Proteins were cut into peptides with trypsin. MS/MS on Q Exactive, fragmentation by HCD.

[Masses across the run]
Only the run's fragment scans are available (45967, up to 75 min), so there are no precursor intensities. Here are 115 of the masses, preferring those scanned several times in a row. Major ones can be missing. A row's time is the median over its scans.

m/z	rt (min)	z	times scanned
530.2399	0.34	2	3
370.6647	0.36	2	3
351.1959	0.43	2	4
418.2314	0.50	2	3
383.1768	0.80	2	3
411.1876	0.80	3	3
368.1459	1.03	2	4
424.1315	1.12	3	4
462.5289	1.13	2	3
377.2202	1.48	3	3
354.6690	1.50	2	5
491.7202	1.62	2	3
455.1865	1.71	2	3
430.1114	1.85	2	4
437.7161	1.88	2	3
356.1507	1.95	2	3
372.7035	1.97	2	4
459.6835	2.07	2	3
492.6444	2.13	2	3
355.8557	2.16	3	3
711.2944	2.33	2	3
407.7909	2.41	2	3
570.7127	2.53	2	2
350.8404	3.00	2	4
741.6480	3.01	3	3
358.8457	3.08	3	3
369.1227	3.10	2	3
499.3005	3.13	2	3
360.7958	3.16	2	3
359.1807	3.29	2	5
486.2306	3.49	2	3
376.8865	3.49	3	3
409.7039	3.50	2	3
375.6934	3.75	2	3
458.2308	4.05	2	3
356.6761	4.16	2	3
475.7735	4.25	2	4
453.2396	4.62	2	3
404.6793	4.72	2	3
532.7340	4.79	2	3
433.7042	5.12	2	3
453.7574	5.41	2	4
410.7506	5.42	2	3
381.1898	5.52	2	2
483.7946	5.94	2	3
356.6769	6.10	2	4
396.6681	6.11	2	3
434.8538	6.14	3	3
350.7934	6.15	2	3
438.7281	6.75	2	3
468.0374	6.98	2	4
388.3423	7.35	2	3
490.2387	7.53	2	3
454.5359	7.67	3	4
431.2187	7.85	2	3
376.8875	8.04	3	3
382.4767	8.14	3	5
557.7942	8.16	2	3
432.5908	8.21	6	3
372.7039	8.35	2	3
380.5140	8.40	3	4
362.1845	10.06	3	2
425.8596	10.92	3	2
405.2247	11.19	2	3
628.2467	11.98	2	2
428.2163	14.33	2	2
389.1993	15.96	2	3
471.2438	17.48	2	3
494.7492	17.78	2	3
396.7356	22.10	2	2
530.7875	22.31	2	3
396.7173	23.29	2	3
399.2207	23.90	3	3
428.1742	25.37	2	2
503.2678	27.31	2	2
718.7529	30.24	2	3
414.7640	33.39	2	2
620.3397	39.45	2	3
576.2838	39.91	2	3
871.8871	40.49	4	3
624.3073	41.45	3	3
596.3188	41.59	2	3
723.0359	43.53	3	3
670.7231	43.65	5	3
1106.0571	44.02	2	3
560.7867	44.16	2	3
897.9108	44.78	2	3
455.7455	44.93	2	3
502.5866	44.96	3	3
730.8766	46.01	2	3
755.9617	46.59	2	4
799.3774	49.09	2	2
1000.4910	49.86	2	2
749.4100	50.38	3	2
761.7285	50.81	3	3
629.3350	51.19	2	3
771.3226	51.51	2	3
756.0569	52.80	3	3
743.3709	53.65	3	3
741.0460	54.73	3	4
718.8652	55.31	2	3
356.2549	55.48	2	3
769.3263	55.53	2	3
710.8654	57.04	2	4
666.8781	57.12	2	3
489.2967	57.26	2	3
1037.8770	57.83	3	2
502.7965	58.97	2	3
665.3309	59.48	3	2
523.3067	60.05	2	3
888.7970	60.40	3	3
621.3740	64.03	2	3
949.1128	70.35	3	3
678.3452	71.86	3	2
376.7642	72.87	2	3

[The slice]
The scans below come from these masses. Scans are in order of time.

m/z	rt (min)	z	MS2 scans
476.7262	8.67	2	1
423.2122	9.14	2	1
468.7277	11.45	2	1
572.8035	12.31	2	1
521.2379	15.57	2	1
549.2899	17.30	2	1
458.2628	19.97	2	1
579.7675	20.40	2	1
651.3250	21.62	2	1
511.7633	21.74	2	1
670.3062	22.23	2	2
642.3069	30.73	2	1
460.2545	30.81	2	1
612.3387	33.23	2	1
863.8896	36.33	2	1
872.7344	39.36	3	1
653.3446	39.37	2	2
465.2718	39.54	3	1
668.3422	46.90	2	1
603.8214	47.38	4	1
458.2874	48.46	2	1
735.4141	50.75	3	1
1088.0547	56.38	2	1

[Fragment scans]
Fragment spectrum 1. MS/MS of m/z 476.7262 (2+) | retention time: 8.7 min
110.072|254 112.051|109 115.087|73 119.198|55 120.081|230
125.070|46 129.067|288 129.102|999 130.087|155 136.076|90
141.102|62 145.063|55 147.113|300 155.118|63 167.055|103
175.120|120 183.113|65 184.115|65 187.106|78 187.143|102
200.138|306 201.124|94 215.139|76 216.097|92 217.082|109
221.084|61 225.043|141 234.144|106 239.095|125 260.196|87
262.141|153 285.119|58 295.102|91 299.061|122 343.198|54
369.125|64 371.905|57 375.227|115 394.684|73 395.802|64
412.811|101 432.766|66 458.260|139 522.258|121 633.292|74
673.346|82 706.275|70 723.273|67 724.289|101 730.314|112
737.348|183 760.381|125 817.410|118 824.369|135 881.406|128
Possible sequences:
1. AGSSQM(ox)LDK	99%
Marked peaks:
- b2+, 129.067
- y1-H2O+, 129.102
- y1-NH3+, 130.087
- y1+, 147.113
- b3+, 216.097
- y2+, 262.141
- b4-H2O+, 285.119
- y3+, 375.227
- y4-CH4SO+, 458.260
- y4+, 522.258
- y5-NH3+, 633.292
- y6-CH4SO+, 673.346
- y6+, 737.348
- y7-CH4SO+, 760.381
- y7+, 824.369
- y8+, 881.406

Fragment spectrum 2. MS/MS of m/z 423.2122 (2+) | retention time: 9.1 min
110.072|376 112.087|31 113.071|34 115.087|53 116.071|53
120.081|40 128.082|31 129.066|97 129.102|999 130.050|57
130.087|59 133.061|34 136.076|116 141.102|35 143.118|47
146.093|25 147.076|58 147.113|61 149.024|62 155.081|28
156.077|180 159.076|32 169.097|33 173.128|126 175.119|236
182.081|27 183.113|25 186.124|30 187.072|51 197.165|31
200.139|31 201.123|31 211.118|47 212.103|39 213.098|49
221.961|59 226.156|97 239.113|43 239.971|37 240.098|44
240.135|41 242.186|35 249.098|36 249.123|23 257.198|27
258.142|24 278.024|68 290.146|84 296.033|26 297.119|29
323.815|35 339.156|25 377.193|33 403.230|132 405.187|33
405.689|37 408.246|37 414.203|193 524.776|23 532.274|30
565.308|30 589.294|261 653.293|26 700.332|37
Possible sequences:
1. QQGEIDR	99%
Marked peaks:
- R-NH3 immonium, 112.087
- y1+, 175.119
- b2-H2O+, 239.113
- b2-NH3+, 240.098
- y2+, 290.146
- b3-NH3+, 297.119
- y3+, 403.230
- precursor-H2O++, 414.203
- y4+, 532.274
- y5+, 589.294
- b6-H2O+, 653.293
- y6-NH3+, 700.332

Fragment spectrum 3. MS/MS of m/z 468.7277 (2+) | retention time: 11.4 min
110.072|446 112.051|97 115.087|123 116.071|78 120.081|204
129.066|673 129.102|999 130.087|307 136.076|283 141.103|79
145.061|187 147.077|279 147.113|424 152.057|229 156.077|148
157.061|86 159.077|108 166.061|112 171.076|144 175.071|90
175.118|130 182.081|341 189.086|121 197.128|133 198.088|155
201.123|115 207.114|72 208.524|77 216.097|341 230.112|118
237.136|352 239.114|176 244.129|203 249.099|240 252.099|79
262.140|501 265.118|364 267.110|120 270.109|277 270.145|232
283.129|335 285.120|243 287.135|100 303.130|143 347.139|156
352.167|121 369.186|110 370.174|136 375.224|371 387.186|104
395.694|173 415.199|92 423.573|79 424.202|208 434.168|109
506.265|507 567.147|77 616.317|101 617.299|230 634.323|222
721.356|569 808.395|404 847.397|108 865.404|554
Compared with scan 1, the neutral mass is about 16.00 Da lighter. The peaks in common include that scan's b2+, b3+, y1+, y2+ and y3+. Moved by the same mass: scan 1's y4+ to 506.265, y6+ to 721.356, y8+ to 865.404.
Possible sequences:
1. AGSSQMLDK	99%
Marked peaks:
- b2+, 129.066
- y1-H2O+, 129.102
- y1-NH3+, 130.087
- internal-GS, 145.061
- internal-SS-CO, 147.077
- y1+, 147.113
- internal-SS-H2O, 157.061
- internal-SS, 175.071
- b3-H2O+, 198.088
- b3+, 216.097
- y2-H2O+, 244.129
- y2+, 262.140
- b4-H2O+, 285.120
- b4+, 303.130
- internal-SQM, 347.139
- y3+, 375.224
- y7-H2O++, 395.694
- y8-H2O++, 424.202
- internal-SSQM, 434.168
- y4+, 506.265
- y5-H2O+, 616.317
- y5-NH3+, 617.299
- y5+, 634.323
- y6+, 721.356
- y7+, 808.395
- y8-H2O+, 847.397
- y8+, 865.404

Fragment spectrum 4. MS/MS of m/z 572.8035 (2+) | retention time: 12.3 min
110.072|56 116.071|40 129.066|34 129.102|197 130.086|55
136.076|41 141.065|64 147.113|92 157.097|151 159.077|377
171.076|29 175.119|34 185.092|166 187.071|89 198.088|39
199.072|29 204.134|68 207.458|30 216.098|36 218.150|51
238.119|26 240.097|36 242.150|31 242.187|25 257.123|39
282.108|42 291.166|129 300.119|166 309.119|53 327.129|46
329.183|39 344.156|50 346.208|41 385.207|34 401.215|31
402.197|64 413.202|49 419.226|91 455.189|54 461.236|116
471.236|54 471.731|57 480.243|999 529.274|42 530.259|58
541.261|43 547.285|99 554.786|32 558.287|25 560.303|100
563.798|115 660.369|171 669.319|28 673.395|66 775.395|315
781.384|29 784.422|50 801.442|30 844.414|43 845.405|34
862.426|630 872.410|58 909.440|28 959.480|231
Possible sequences:
1. QSQQLVDQAK	99%
Marked peaks:
- y1-H2O+, 129.102
- y1-NH3+, 130.086
- y1+, 147.113
- b2-H2O+, 198.088
- b2-NH3+, 199.072
- b2+, 216.098
- y2+, 218.150
- b3-NH3+, 327.129
- y3-NH3+, 329.183
- b3+, 344.156
- y3+, 346.208
- b4-NH3+, 455.189
- y4+, 461.236
- y5+, 560.303
- precursor-H2O++, 563.798
- y6+, 673.395
- b7-H2O+, 781.384
- y7-NH3+, 784.422
- y7+, 801.442
- b8-H2O+, 909.440

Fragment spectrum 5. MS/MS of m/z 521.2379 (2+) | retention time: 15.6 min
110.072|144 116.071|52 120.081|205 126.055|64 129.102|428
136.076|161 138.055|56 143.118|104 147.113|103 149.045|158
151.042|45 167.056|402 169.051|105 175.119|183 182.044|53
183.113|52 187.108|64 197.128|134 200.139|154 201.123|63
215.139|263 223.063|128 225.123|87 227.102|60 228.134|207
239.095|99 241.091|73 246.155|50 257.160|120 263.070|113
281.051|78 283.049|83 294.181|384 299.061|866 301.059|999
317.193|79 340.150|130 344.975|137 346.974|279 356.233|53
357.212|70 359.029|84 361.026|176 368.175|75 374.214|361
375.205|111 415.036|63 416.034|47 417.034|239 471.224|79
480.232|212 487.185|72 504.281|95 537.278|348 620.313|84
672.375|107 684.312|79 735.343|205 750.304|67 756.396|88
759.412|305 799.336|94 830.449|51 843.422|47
Possible sequences:
1. ELDM(ox)YGAAR	99%
Marked peaks:
- Y immonium, 136.076
- y1+, 175.119
- a2+, 215.139
- b2-H2O+, 225.123
- y2+, 246.155
- y3+, 317.193
- b3-H2O+, 340.150
- y4+, 374.214
- b4-H2O+, 487.185
- y5+, 537.278
- y6-CH4SO+, 620.313
- y6+, 684.312
- y7-CH4SO+, 735.343
- y7+, 799.336

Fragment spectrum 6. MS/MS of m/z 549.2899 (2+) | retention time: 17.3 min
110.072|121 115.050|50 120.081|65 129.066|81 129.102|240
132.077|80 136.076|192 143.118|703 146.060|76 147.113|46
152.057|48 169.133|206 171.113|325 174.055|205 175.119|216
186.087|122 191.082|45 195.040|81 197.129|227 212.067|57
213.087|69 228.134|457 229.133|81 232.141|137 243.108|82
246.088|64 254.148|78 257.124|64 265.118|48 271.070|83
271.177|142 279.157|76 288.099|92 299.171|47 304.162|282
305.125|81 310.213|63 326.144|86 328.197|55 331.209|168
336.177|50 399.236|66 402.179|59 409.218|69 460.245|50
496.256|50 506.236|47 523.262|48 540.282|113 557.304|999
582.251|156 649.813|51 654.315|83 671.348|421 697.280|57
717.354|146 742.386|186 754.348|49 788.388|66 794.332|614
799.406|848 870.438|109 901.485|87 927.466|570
Possible sequences:
1. GLGAGANPEVGR	99%
Marked peaks:
- internal-GA, 129.066
- a2+, 143.118
- b2+, 171.113
- y1+, 175.119
- internal-AN, 186.087
- b3+, 228.134
- y2+, 232.141
- internal-GAN, 243.108
- internal-GAGA, 257.124
- a4+, 271.177
- b4+, 299.171
- y3+, 331.209
- y6++, 336.177
- b6-H2O+, 409.218
- b7-H2O+, 523.262
- precursor-H2O++, 540.282
- y5+, 557.304
- y6-NH3+, 654.315
- y6+, 671.348
- y7+, 742.386
- y8+, 799.406
- y9+, 870.438
- y10+, 927.466

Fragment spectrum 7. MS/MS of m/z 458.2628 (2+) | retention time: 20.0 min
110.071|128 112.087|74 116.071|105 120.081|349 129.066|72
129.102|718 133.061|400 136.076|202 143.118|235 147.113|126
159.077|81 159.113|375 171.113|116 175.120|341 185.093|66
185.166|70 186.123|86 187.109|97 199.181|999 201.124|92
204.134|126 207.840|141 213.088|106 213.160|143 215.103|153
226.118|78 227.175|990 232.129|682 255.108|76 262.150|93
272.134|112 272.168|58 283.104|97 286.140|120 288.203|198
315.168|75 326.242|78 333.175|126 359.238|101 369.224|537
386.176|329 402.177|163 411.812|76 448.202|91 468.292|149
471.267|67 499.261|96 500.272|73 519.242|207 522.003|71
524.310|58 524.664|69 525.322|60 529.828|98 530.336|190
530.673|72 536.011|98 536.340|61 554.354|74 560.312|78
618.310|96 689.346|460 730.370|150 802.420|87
Possible sequences:
1. ILAVADEGK	99%
Marked peaks:
- y1-H2O+, 129.102
- y1+, 147.113
- y2-H2O+, 186.123
- y2-NH3+, 187.109
- a2+, 199.181
- y2+, 204.134
- b2+, 227.175
- internal-VAD, 286.140
- y3-H2O+, 315.168
- y3+, 333.175
- y4+, 448.202
- y5+, 519.242
- y6+, 618.310
- y7+, 689.346

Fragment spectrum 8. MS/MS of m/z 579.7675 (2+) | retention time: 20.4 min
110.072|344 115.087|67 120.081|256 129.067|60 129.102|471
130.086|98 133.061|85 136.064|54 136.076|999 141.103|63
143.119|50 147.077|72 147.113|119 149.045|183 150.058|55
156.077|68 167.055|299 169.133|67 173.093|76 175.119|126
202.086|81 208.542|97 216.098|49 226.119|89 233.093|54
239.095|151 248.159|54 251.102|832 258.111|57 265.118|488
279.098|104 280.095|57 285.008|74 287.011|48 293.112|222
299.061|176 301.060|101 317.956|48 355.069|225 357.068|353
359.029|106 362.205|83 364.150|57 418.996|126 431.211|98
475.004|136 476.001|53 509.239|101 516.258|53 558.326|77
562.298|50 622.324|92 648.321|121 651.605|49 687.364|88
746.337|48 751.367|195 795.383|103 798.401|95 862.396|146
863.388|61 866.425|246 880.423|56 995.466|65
Possible sequences:
1. YEAFNQQMK	80%
2. something unlisted	20%
Marked peaks:
- F immonium, 120.081
- y1-H2O+, 129.102
- y1-NH3+, 130.086
- Y immonium, 136.076
- y1+, 147.113
- a2+, 265.118
- b2+, 293.112
- b3+, 364.150
- y4-H2O+, 516.258
- y5+, 648.321
- y6+, 795.383
- y7+, 866.425
- y8+, 995.466

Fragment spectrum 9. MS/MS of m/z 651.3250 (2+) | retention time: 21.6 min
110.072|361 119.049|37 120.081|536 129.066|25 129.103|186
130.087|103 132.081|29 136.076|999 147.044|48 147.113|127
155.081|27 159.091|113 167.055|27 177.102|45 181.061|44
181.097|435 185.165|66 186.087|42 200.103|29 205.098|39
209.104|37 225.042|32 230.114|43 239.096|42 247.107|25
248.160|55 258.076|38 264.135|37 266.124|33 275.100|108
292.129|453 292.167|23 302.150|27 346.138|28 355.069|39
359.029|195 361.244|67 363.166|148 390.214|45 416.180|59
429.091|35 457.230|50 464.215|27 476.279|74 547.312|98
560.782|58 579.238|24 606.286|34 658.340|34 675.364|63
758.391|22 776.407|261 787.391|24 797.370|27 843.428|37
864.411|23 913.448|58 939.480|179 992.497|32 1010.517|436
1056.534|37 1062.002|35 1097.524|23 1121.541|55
Possible sequences:
1. YQAYTQADLTK	99%
Marked peaks:
- y1-H2O+, 129.103
- y1-NH3+, 130.087
- Y immonium, 136.076
- y1+, 147.113
- internal-QA, 200.103
- internal-TQ, 230.114
- y2+, 248.160
- a2+, 264.135
- b2-NH3+, 275.100
- b2+, 292.129
- b3-NH3+, 346.138
- y3+, 361.244
- b3+, 363.166
- internal-TQAD, 416.180
- internal-QAYT, 464.215
- y5+, 547.312
- y10-H2O++, 560.782
- y6-NH3+, 658.340
- y6+, 675.364
- y7+, 776.407
- y8+, 939.480
- y9-H2O+, 992.497
- y9+, 1010.517
- y10-NH3+, 1121.541

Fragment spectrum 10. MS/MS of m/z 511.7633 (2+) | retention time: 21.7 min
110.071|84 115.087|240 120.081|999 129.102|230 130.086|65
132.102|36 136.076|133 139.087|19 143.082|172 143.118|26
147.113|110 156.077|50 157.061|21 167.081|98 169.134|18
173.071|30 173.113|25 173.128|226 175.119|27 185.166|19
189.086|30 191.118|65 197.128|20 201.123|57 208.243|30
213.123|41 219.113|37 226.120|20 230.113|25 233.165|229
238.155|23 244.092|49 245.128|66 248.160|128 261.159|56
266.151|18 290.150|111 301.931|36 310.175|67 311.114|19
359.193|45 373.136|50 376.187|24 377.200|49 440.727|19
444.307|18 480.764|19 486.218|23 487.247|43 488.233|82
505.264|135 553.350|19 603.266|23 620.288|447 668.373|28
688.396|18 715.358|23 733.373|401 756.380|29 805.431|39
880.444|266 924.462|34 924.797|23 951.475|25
Possible sequences:
1. AAFLDQETK	99%
Marked peaks:
- a2+, 115.087
- F immonium, 120.081
- y1-H2O+, 129.102
- y1-NH3+, 130.086
- b2+, 143.082
- y1+, 147.113
- internal-AF-CO, 191.118
- internal-AF, 219.113
- internal-FL-CO, 233.165
- internal-DQ, 244.092
- y2+, 248.160
- internal-FL, 261.159
- b3+, 290.150
- y3-H2O+, 359.193
- internal-DQE, 373.136
- internal-FLD, 376.187
- y3+, 377.200
- y7++, 440.727
- internal-LDQE, 486.218
- y4-H2O+, 487.247
- y4-NH3+, 488.233
- y4+, 505.264
- y5-NH3+, 603.266
- y5+, 620.288
- y6-H2O+, 715.358
- y6+, 733.373
- y7+, 880.444
- y8+, 951.475

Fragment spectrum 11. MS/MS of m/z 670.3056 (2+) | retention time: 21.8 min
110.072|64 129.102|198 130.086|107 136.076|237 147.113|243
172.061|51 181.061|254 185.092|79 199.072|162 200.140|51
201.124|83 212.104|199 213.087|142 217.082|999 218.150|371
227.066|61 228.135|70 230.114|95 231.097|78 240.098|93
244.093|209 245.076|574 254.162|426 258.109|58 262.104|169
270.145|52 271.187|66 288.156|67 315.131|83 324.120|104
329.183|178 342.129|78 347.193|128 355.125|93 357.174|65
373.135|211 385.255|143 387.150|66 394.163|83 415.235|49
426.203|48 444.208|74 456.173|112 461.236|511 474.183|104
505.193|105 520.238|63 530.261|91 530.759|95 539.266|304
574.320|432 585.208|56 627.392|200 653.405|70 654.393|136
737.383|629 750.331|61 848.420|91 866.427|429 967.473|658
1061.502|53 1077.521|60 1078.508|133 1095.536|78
Possible sequences:
1. DEQTEYLNEAK	99%
Marked peaks:
- y1-H2O+, 129.102
- y1-NH3+, 130.086
- Y immonium, 136.076
- y1+, 147.113
- y2-H2O+, 200.140
- y2-NH3+, 201.124
- internal-QT-H2O, 212.104
- internal-TE-H2O, 213.087
- a2+, 217.082
- y2+, 218.150
- b2-H2O+, 227.066
- internal-LN, 228.135
- internal-QT, 230.114
- internal-TE, 231.097
- internal-EQ-H2O, 240.098
- internal-NE, 244.093
- b2+, 245.076
- internal-EQ, 258.109
- internal-NEA, 315.131
- y3-H2O+, 329.183
- y3+, 347.193
- b3-H2O+, 355.125
- internal-LNE, 357.174
- b3+, 373.135
- internal-TEY, 394.163
- y4-NH3+, 444.208
- b4-H2O+, 456.173
- y4+, 461.236
- b4+, 474.183
- internal-EYLN, 520.238
- y9-H2O++, 539.266
- y5+, 574.320
- y6+, 737.383
- y7-H2O+, 848.420
- y7+, 866.427
- y8+, 967.473
- y9-H2O+, 1077.521
- y9-NH3+, 1078.508
- y9+, 1095.536

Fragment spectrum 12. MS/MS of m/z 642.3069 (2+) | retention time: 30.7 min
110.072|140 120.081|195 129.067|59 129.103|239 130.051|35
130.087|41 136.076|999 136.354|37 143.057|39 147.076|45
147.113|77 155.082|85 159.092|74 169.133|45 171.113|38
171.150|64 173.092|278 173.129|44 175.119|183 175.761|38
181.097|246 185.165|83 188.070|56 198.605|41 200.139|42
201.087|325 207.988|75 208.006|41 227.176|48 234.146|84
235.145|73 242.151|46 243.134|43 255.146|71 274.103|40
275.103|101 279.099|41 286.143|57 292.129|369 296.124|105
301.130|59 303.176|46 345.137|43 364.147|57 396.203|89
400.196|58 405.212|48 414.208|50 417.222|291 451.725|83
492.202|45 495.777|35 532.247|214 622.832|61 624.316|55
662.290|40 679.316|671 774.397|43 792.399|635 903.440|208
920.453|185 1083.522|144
Possible sequences:
1. AEYQLFDNQR	99%
Marked peaks:
- F immonium, 120.081
- Y immonium, 136.076
- a2+, 173.092
- y1+, 175.119
- b2+, 201.087
- internal-QL, 242.151
- internal-YQ, 292.129
- y2+, 303.176
- b3+, 364.147
- y3-NH3+, 400.196
- internal-YQL, 405.212
- y3+, 417.222
- y7-H2O++, 451.725
- b4+, 492.202
- y4+, 532.247
- y5-NH3+, 662.290
- y5+, 679.316
- y6-H2O+, 774.397
- y6+, 792.399
- y7-NH3+, 903.440
- y7+, 920.453
- y8+, 1083.522

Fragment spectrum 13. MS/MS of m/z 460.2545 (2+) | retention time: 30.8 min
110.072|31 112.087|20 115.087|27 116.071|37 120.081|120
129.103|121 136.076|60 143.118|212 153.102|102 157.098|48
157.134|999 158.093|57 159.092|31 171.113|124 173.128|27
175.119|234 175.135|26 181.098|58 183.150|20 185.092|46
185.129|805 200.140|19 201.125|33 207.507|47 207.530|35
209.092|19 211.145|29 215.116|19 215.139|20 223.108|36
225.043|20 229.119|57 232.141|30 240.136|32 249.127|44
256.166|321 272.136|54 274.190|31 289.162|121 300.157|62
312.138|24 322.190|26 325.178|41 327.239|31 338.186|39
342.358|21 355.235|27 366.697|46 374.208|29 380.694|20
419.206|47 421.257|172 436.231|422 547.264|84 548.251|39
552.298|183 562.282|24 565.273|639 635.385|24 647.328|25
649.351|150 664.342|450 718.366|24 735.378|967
Possible sequences:
1. ALAVEFGGR	99%
Marked peaks:
- R-NH3 immonium, 112.087
- F immonium, 120.081
- internal-AV-CO, 143.118
- a2+, 157.134
- y1-NH3+, 158.093
- internal-AV, 171.113
- y1+, 175.119
- b2+, 185.129
- internal-VE-CO, 201.125
- y2-NH3+, 215.116
- internal-VE, 229.119
- y2+, 232.141
- b3+, 256.166
- y3-NH3+, 272.136
- y3+, 289.162
- internal-AVE, 300.157
- a4+, 327.239
- b4+, 355.235
- y4-NH3+, 419.206
- y4+, 436.231
- y5-H2O+, 547.264
- y5-NH3+, 548.251
- y5+, 565.273
- y6+, 664.342
- y7+, 735.378

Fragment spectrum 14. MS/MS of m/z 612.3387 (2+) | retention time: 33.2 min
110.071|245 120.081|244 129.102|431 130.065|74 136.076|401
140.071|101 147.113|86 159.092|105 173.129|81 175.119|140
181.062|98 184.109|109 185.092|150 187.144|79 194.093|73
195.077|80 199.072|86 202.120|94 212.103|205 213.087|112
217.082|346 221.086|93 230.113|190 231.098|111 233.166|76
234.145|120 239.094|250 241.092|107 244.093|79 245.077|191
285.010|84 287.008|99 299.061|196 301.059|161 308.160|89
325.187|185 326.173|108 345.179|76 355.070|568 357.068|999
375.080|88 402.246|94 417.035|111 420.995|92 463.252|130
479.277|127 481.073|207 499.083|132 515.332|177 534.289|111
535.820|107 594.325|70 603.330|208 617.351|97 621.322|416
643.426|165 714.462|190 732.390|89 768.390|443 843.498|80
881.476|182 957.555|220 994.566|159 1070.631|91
Possible sequences:
1. QTLLFSATQSK	99%
Marked peaks:
- F immonium, 120.081
- y1-H2O+, 129.102
- y1+, 147.113
- a2+, 202.120
- b2-H2O+, 212.103
- b2-NH3+, 213.087
- b2+, 230.113
- y2+, 234.145
- b3-H2O+, 325.187
- b3-NH3+, 326.173
- y3-NH3+, 345.179
- y4+, 463.252
- y5+, 534.289
- precursor-H2O++, 603.330
- y6+, 621.322
- y7+, 768.390
- y8+, 881.476
- y9+, 994.566

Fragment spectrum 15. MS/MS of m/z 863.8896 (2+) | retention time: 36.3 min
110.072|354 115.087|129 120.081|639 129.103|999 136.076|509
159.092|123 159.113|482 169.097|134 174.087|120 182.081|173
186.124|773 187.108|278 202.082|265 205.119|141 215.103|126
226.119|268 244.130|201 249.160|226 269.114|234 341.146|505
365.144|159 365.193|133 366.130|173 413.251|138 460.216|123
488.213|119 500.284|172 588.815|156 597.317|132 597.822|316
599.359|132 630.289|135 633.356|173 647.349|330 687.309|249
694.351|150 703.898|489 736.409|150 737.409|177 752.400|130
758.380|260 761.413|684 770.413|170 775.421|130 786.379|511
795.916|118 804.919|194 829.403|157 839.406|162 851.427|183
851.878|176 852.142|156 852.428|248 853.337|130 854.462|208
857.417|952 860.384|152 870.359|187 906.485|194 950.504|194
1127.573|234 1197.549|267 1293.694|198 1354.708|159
Possible sequences:
1. YLSEHGVAPQDFNSY	99%
Marked peaks:
- H immonium, 110.072
- F immonium, 120.081
- Y immonium, 136.076
- y1+, 182.081
- a2+, 249.160
- y2+, 269.114
- internal-PQD, 341.146
- y3-H2O+, 365.144
- internal-HGVA, 365.193
- y3-NH3+, 366.130
- internal-PQDF, 488.213
- b5+, 630.289
- b6+, 687.309
- a7+, 758.380
- b7+, 786.379
- b8-H2O+, 839.406
- y7-NH3+, 853.337
- b8+, 857.417
- y7+, 870.359
- b11+, 1197.549

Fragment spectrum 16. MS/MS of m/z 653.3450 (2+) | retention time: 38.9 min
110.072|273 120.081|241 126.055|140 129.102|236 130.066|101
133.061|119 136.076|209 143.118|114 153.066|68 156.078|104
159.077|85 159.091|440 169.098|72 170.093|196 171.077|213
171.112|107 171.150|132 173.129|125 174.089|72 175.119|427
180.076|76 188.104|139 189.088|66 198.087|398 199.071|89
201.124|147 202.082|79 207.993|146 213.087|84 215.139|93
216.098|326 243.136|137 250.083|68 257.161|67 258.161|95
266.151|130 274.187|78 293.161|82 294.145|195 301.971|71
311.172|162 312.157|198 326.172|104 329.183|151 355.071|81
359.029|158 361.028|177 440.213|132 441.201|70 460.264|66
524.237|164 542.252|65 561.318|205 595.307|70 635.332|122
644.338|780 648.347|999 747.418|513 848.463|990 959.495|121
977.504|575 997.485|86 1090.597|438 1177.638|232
Possible sequences:
1. QSLETVSTWVR	99%
Marked peaks:
- W immonium, 159.091
- internal-ST-H2O, 171.077
- internal-SL-CO, 173.129
- y1+, 175.119
- a2+, 188.104
- internal-ST, 189.088
- b2-H2O+, 198.087
- b2-NH3+, 199.071
- internal-SL, 201.124
- internal-LE-CO, 215.139
- b2+, 216.098
- internal-LE, 243.136
- y2-NH3+, 257.161
- y2+, 274.187
- b3-H2O+, 311.172
- b3-NH3+, 312.157
- b3+, 329.183
- b4-H2O+, 440.213
- b4-NH3+, 441.201
- y3+, 460.264
- b5-NH3+, 542.252
- y4+, 561.318
- precursor-H2O++, 644.338
- y5+, 648.347
- y6+, 747.418
- y7+, 848.463
- y8-H2O+, 959.495
- y8+, 977.504
- y9+, 1090.597
- y10+, 1177.638

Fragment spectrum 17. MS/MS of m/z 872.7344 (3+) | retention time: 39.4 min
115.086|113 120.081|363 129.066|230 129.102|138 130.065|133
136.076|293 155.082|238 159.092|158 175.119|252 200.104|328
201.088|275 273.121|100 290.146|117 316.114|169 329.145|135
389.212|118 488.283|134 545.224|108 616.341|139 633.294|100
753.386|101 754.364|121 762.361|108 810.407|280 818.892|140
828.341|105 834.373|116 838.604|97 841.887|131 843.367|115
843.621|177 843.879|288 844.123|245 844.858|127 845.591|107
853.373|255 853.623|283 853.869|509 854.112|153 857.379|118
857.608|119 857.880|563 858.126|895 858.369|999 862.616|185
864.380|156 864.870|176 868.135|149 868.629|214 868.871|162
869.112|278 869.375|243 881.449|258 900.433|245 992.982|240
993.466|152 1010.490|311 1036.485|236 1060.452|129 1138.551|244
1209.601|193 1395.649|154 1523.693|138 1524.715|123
Possible sequences:
1. GAAEDTSGQYLQDAAQEAGHQVVDR	99%
Marked peaks:
- b2+, 129.066
- Y immonium, 136.076
- y1+, 175.119
- b3+, 200.104
- y2-NH3+, 273.121
- y2+, 290.146
- internal-AED, 316.114
- b4+, 329.145
- y3+, 389.212
- y4+, 488.283
- b6+, 545.224
- y5+, 616.341
- y6+, 753.386
- y14++, 762.361
- y7+, 810.407
- y15++, 818.892
- y8+, 881.449
- y16++, 900.433
- y18++, 992.982
- y9-NH3+, 993.466
- y9+, 1010.490
- y19++, 1036.485
- y10+, 1138.551
- y11+, 1209.601
- y13+, 1395.649
- y14+, 1523.693

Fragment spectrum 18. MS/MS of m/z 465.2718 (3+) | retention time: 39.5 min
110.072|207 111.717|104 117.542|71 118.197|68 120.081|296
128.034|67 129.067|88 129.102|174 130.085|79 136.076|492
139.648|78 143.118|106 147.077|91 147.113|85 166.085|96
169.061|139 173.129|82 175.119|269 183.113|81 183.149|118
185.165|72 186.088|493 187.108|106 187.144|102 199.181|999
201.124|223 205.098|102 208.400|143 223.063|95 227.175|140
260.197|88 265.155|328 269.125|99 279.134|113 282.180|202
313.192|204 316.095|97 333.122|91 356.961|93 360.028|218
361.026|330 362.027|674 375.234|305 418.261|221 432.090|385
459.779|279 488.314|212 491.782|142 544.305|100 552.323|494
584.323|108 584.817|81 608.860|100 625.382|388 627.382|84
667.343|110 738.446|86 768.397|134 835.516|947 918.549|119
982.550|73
Possible sequences:
1. LLGQM(ox)PLHISLR	99%
Marked peaks:
- H immonium, 110.072
- y1+, 175.119
- a2+, 199.181
- b2+, 227.175
- y5++, 313.192
- internal-GQM(ox), 333.122
- y3+, 375.234
- y7++, 418.261
- y8-CH4SO++, 459.779
- y4+, 488.314
- y8++, 491.782
- y10-CH4SO++, 552.323
- y10++, 584.323
- y5+, 625.382
- y7+, 835.516
- y8-CH4SO+, 918.549
- y8+, 982.550

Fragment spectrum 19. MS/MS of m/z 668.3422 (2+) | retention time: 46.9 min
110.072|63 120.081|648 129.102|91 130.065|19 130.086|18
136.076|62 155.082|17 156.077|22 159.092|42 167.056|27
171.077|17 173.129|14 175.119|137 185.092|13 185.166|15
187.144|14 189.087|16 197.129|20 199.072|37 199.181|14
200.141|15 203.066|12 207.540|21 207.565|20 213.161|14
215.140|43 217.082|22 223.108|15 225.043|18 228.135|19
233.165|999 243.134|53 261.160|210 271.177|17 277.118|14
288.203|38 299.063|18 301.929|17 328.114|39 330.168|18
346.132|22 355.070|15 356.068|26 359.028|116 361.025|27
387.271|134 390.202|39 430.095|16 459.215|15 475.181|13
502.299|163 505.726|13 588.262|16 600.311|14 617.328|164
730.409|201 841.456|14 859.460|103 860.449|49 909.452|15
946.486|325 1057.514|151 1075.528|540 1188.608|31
Possible sequences:
1. FIESEIDDVIR	99%
Marked peaks:
- F immonium, 120.081
- y1+, 175.119
- internal-VI-CO, 185.166
- internal-ES-CO, 189.087
- internal-ES-H2O, 199.072
- internal-VI, 213.161
- internal-IE-CO, 215.140
- internal-ES, 217.082
- a2+, 233.165
- internal-IE, 243.134
- b2+, 261.160
- y2-NH3+, 271.177
- y2+, 288.203
- internal-IES, 330.168
- y3+, 387.271
- b3+, 390.202
- y4+, 502.299
- b5-H2O+, 588.262
- y5+, 617.328
- y6+, 730.409
- y7+, 859.460
- y8+, 946.486
- y9-H2O+, 1057.514
- y9+, 1075.528
- y10+, 1188.608

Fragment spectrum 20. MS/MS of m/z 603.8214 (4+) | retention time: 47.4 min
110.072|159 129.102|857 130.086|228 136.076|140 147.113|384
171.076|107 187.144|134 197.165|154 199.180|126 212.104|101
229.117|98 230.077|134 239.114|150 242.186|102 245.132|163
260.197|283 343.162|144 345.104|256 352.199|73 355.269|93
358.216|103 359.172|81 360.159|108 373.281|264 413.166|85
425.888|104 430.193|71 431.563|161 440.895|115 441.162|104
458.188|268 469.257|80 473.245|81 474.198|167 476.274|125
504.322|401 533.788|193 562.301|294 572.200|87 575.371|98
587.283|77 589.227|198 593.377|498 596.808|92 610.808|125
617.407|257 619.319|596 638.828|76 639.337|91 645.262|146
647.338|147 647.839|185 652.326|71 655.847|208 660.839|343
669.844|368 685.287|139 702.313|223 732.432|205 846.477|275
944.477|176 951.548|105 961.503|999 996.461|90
Possible sequences:
1. IITHPNFNWNTLDNDIMLIK	75%
2. something unlisted	25%
Marked peaks:
- H immonium, 110.072
- y1-H2O+, 129.102
- y1-NH3+, 130.086
- y1+, 147.113
- y3++, 187.144
- a2+, 199.180
- internal-PN, 212.104
- internal-LD, 229.117
- internal-DN, 230.077
- internal-TH, 239.114
- y2-H2O+, 242.186
- internal-IM, 245.132
- y2+, 260.197
- internal-LDN, 343.162
- internal-DND, 345.104
- internal-ITH, 352.199
- y3-H2O+, 355.269
- internal-IML, 358.216
- internal-PNF, 359.172
- internal-DIM, 360.159
- y3+, 373.281
- internal-LDND, 458.188
- internal-DIML, 473.245
- y4+, 504.322
- y5+, 617.407
- y6+, 732.432
- y7+, 846.477
- y8-NH3+, 944.477
- y8+, 961.503

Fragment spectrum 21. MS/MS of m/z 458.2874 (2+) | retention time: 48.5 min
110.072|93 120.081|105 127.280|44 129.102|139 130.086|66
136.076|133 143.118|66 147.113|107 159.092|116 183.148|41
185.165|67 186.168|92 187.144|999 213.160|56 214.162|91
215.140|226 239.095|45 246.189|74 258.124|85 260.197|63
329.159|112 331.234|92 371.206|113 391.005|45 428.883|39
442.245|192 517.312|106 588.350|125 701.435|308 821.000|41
Possible sequences:
1. TLLAWAIK	99%
Marked peaks:
- y1-H2O+, 129.102
- y1-NH3+, 130.086
- y1+, 147.113
- W immonium, 159.092
- a2+, 187.144
- b2+, 215.140
- internal-AW, 258.124
- y2+, 260.197
- internal-AWA, 329.159
- y3+, 331.234
- internal-LAW, 371.206
- internal-LAWA, 442.245
- y4+, 517.312
- y5+, 588.350
- y6+, 701.435

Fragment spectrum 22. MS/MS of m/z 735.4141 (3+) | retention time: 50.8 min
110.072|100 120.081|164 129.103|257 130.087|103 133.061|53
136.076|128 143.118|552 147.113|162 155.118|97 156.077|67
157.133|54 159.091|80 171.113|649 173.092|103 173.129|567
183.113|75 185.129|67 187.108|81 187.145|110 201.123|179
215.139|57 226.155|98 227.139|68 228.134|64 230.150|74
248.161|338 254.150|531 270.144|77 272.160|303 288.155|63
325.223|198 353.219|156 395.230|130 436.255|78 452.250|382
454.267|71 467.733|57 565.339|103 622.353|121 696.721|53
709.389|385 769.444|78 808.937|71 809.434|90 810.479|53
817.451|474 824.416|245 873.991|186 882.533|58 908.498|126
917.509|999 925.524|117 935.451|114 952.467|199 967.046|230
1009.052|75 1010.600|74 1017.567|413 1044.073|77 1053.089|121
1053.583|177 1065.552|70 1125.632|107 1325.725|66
Possible sequences: unassigned

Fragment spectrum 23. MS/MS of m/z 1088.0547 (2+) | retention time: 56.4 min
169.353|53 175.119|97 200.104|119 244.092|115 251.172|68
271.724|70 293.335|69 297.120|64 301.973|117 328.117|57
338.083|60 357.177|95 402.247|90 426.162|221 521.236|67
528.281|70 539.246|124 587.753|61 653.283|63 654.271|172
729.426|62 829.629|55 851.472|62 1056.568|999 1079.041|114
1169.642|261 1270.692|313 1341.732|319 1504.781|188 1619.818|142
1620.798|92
Possible sequences:
1. QANELDYATLPTEVVEQVR	99%
Marked peaks:
- y1+, 175.119
- b2+, 200.104
- internal-NE, 244.092
- b3-NH3+, 297.120
- internal-NEL, 357.177
- y3+, 402.247
- b4-NH3+, 426.162
- b5-NH3+, 539.246
- b6-H2O+, 653.283
- b6-NH3+, 654.271
- y6+, 729.426
- y9+, 1056.568
- precursor-H2O++, 1079.041
- y10+, 1169.642
- y11+, 1270.692
- y12+, 1341.732
- y13+, 1504.781
- y14+, 1619.818

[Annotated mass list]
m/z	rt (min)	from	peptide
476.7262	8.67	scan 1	AGSSQM(ox)LDK
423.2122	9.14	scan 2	QQGEIDR
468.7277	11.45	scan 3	AGSSQMLDK
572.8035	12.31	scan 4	QSQQLVDQAK
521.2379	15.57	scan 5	ELDM(ox)YGAAR
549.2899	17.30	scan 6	GLGAGANPEVGR
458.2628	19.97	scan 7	ILAVADEGK
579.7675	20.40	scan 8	YEAFNQQMK (uncertain)
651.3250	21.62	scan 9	YQAYTQADLTK
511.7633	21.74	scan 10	AAFLDQETK
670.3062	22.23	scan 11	DEQTEYLNEAK
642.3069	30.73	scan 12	AEYQLFDNQR
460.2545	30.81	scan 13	ALAVEFGGR
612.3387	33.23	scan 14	QTLLFSATQSK
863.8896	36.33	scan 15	YLSEHGVAPQDFNSY
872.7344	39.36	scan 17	GAAEDTSGQYLQDAAQEAGHQVVDR
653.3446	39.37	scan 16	QSLETVSTWVR
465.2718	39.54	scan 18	LLGQM(ox)PLHISLR
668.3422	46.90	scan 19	FIESEIDDVIR
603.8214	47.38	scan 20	IITHPNFNWNTLDNDIMLIK (uncertain)
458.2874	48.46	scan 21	TLLAWAIK
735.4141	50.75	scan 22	unassigned
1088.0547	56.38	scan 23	QANELDYATLPTEVVEQVR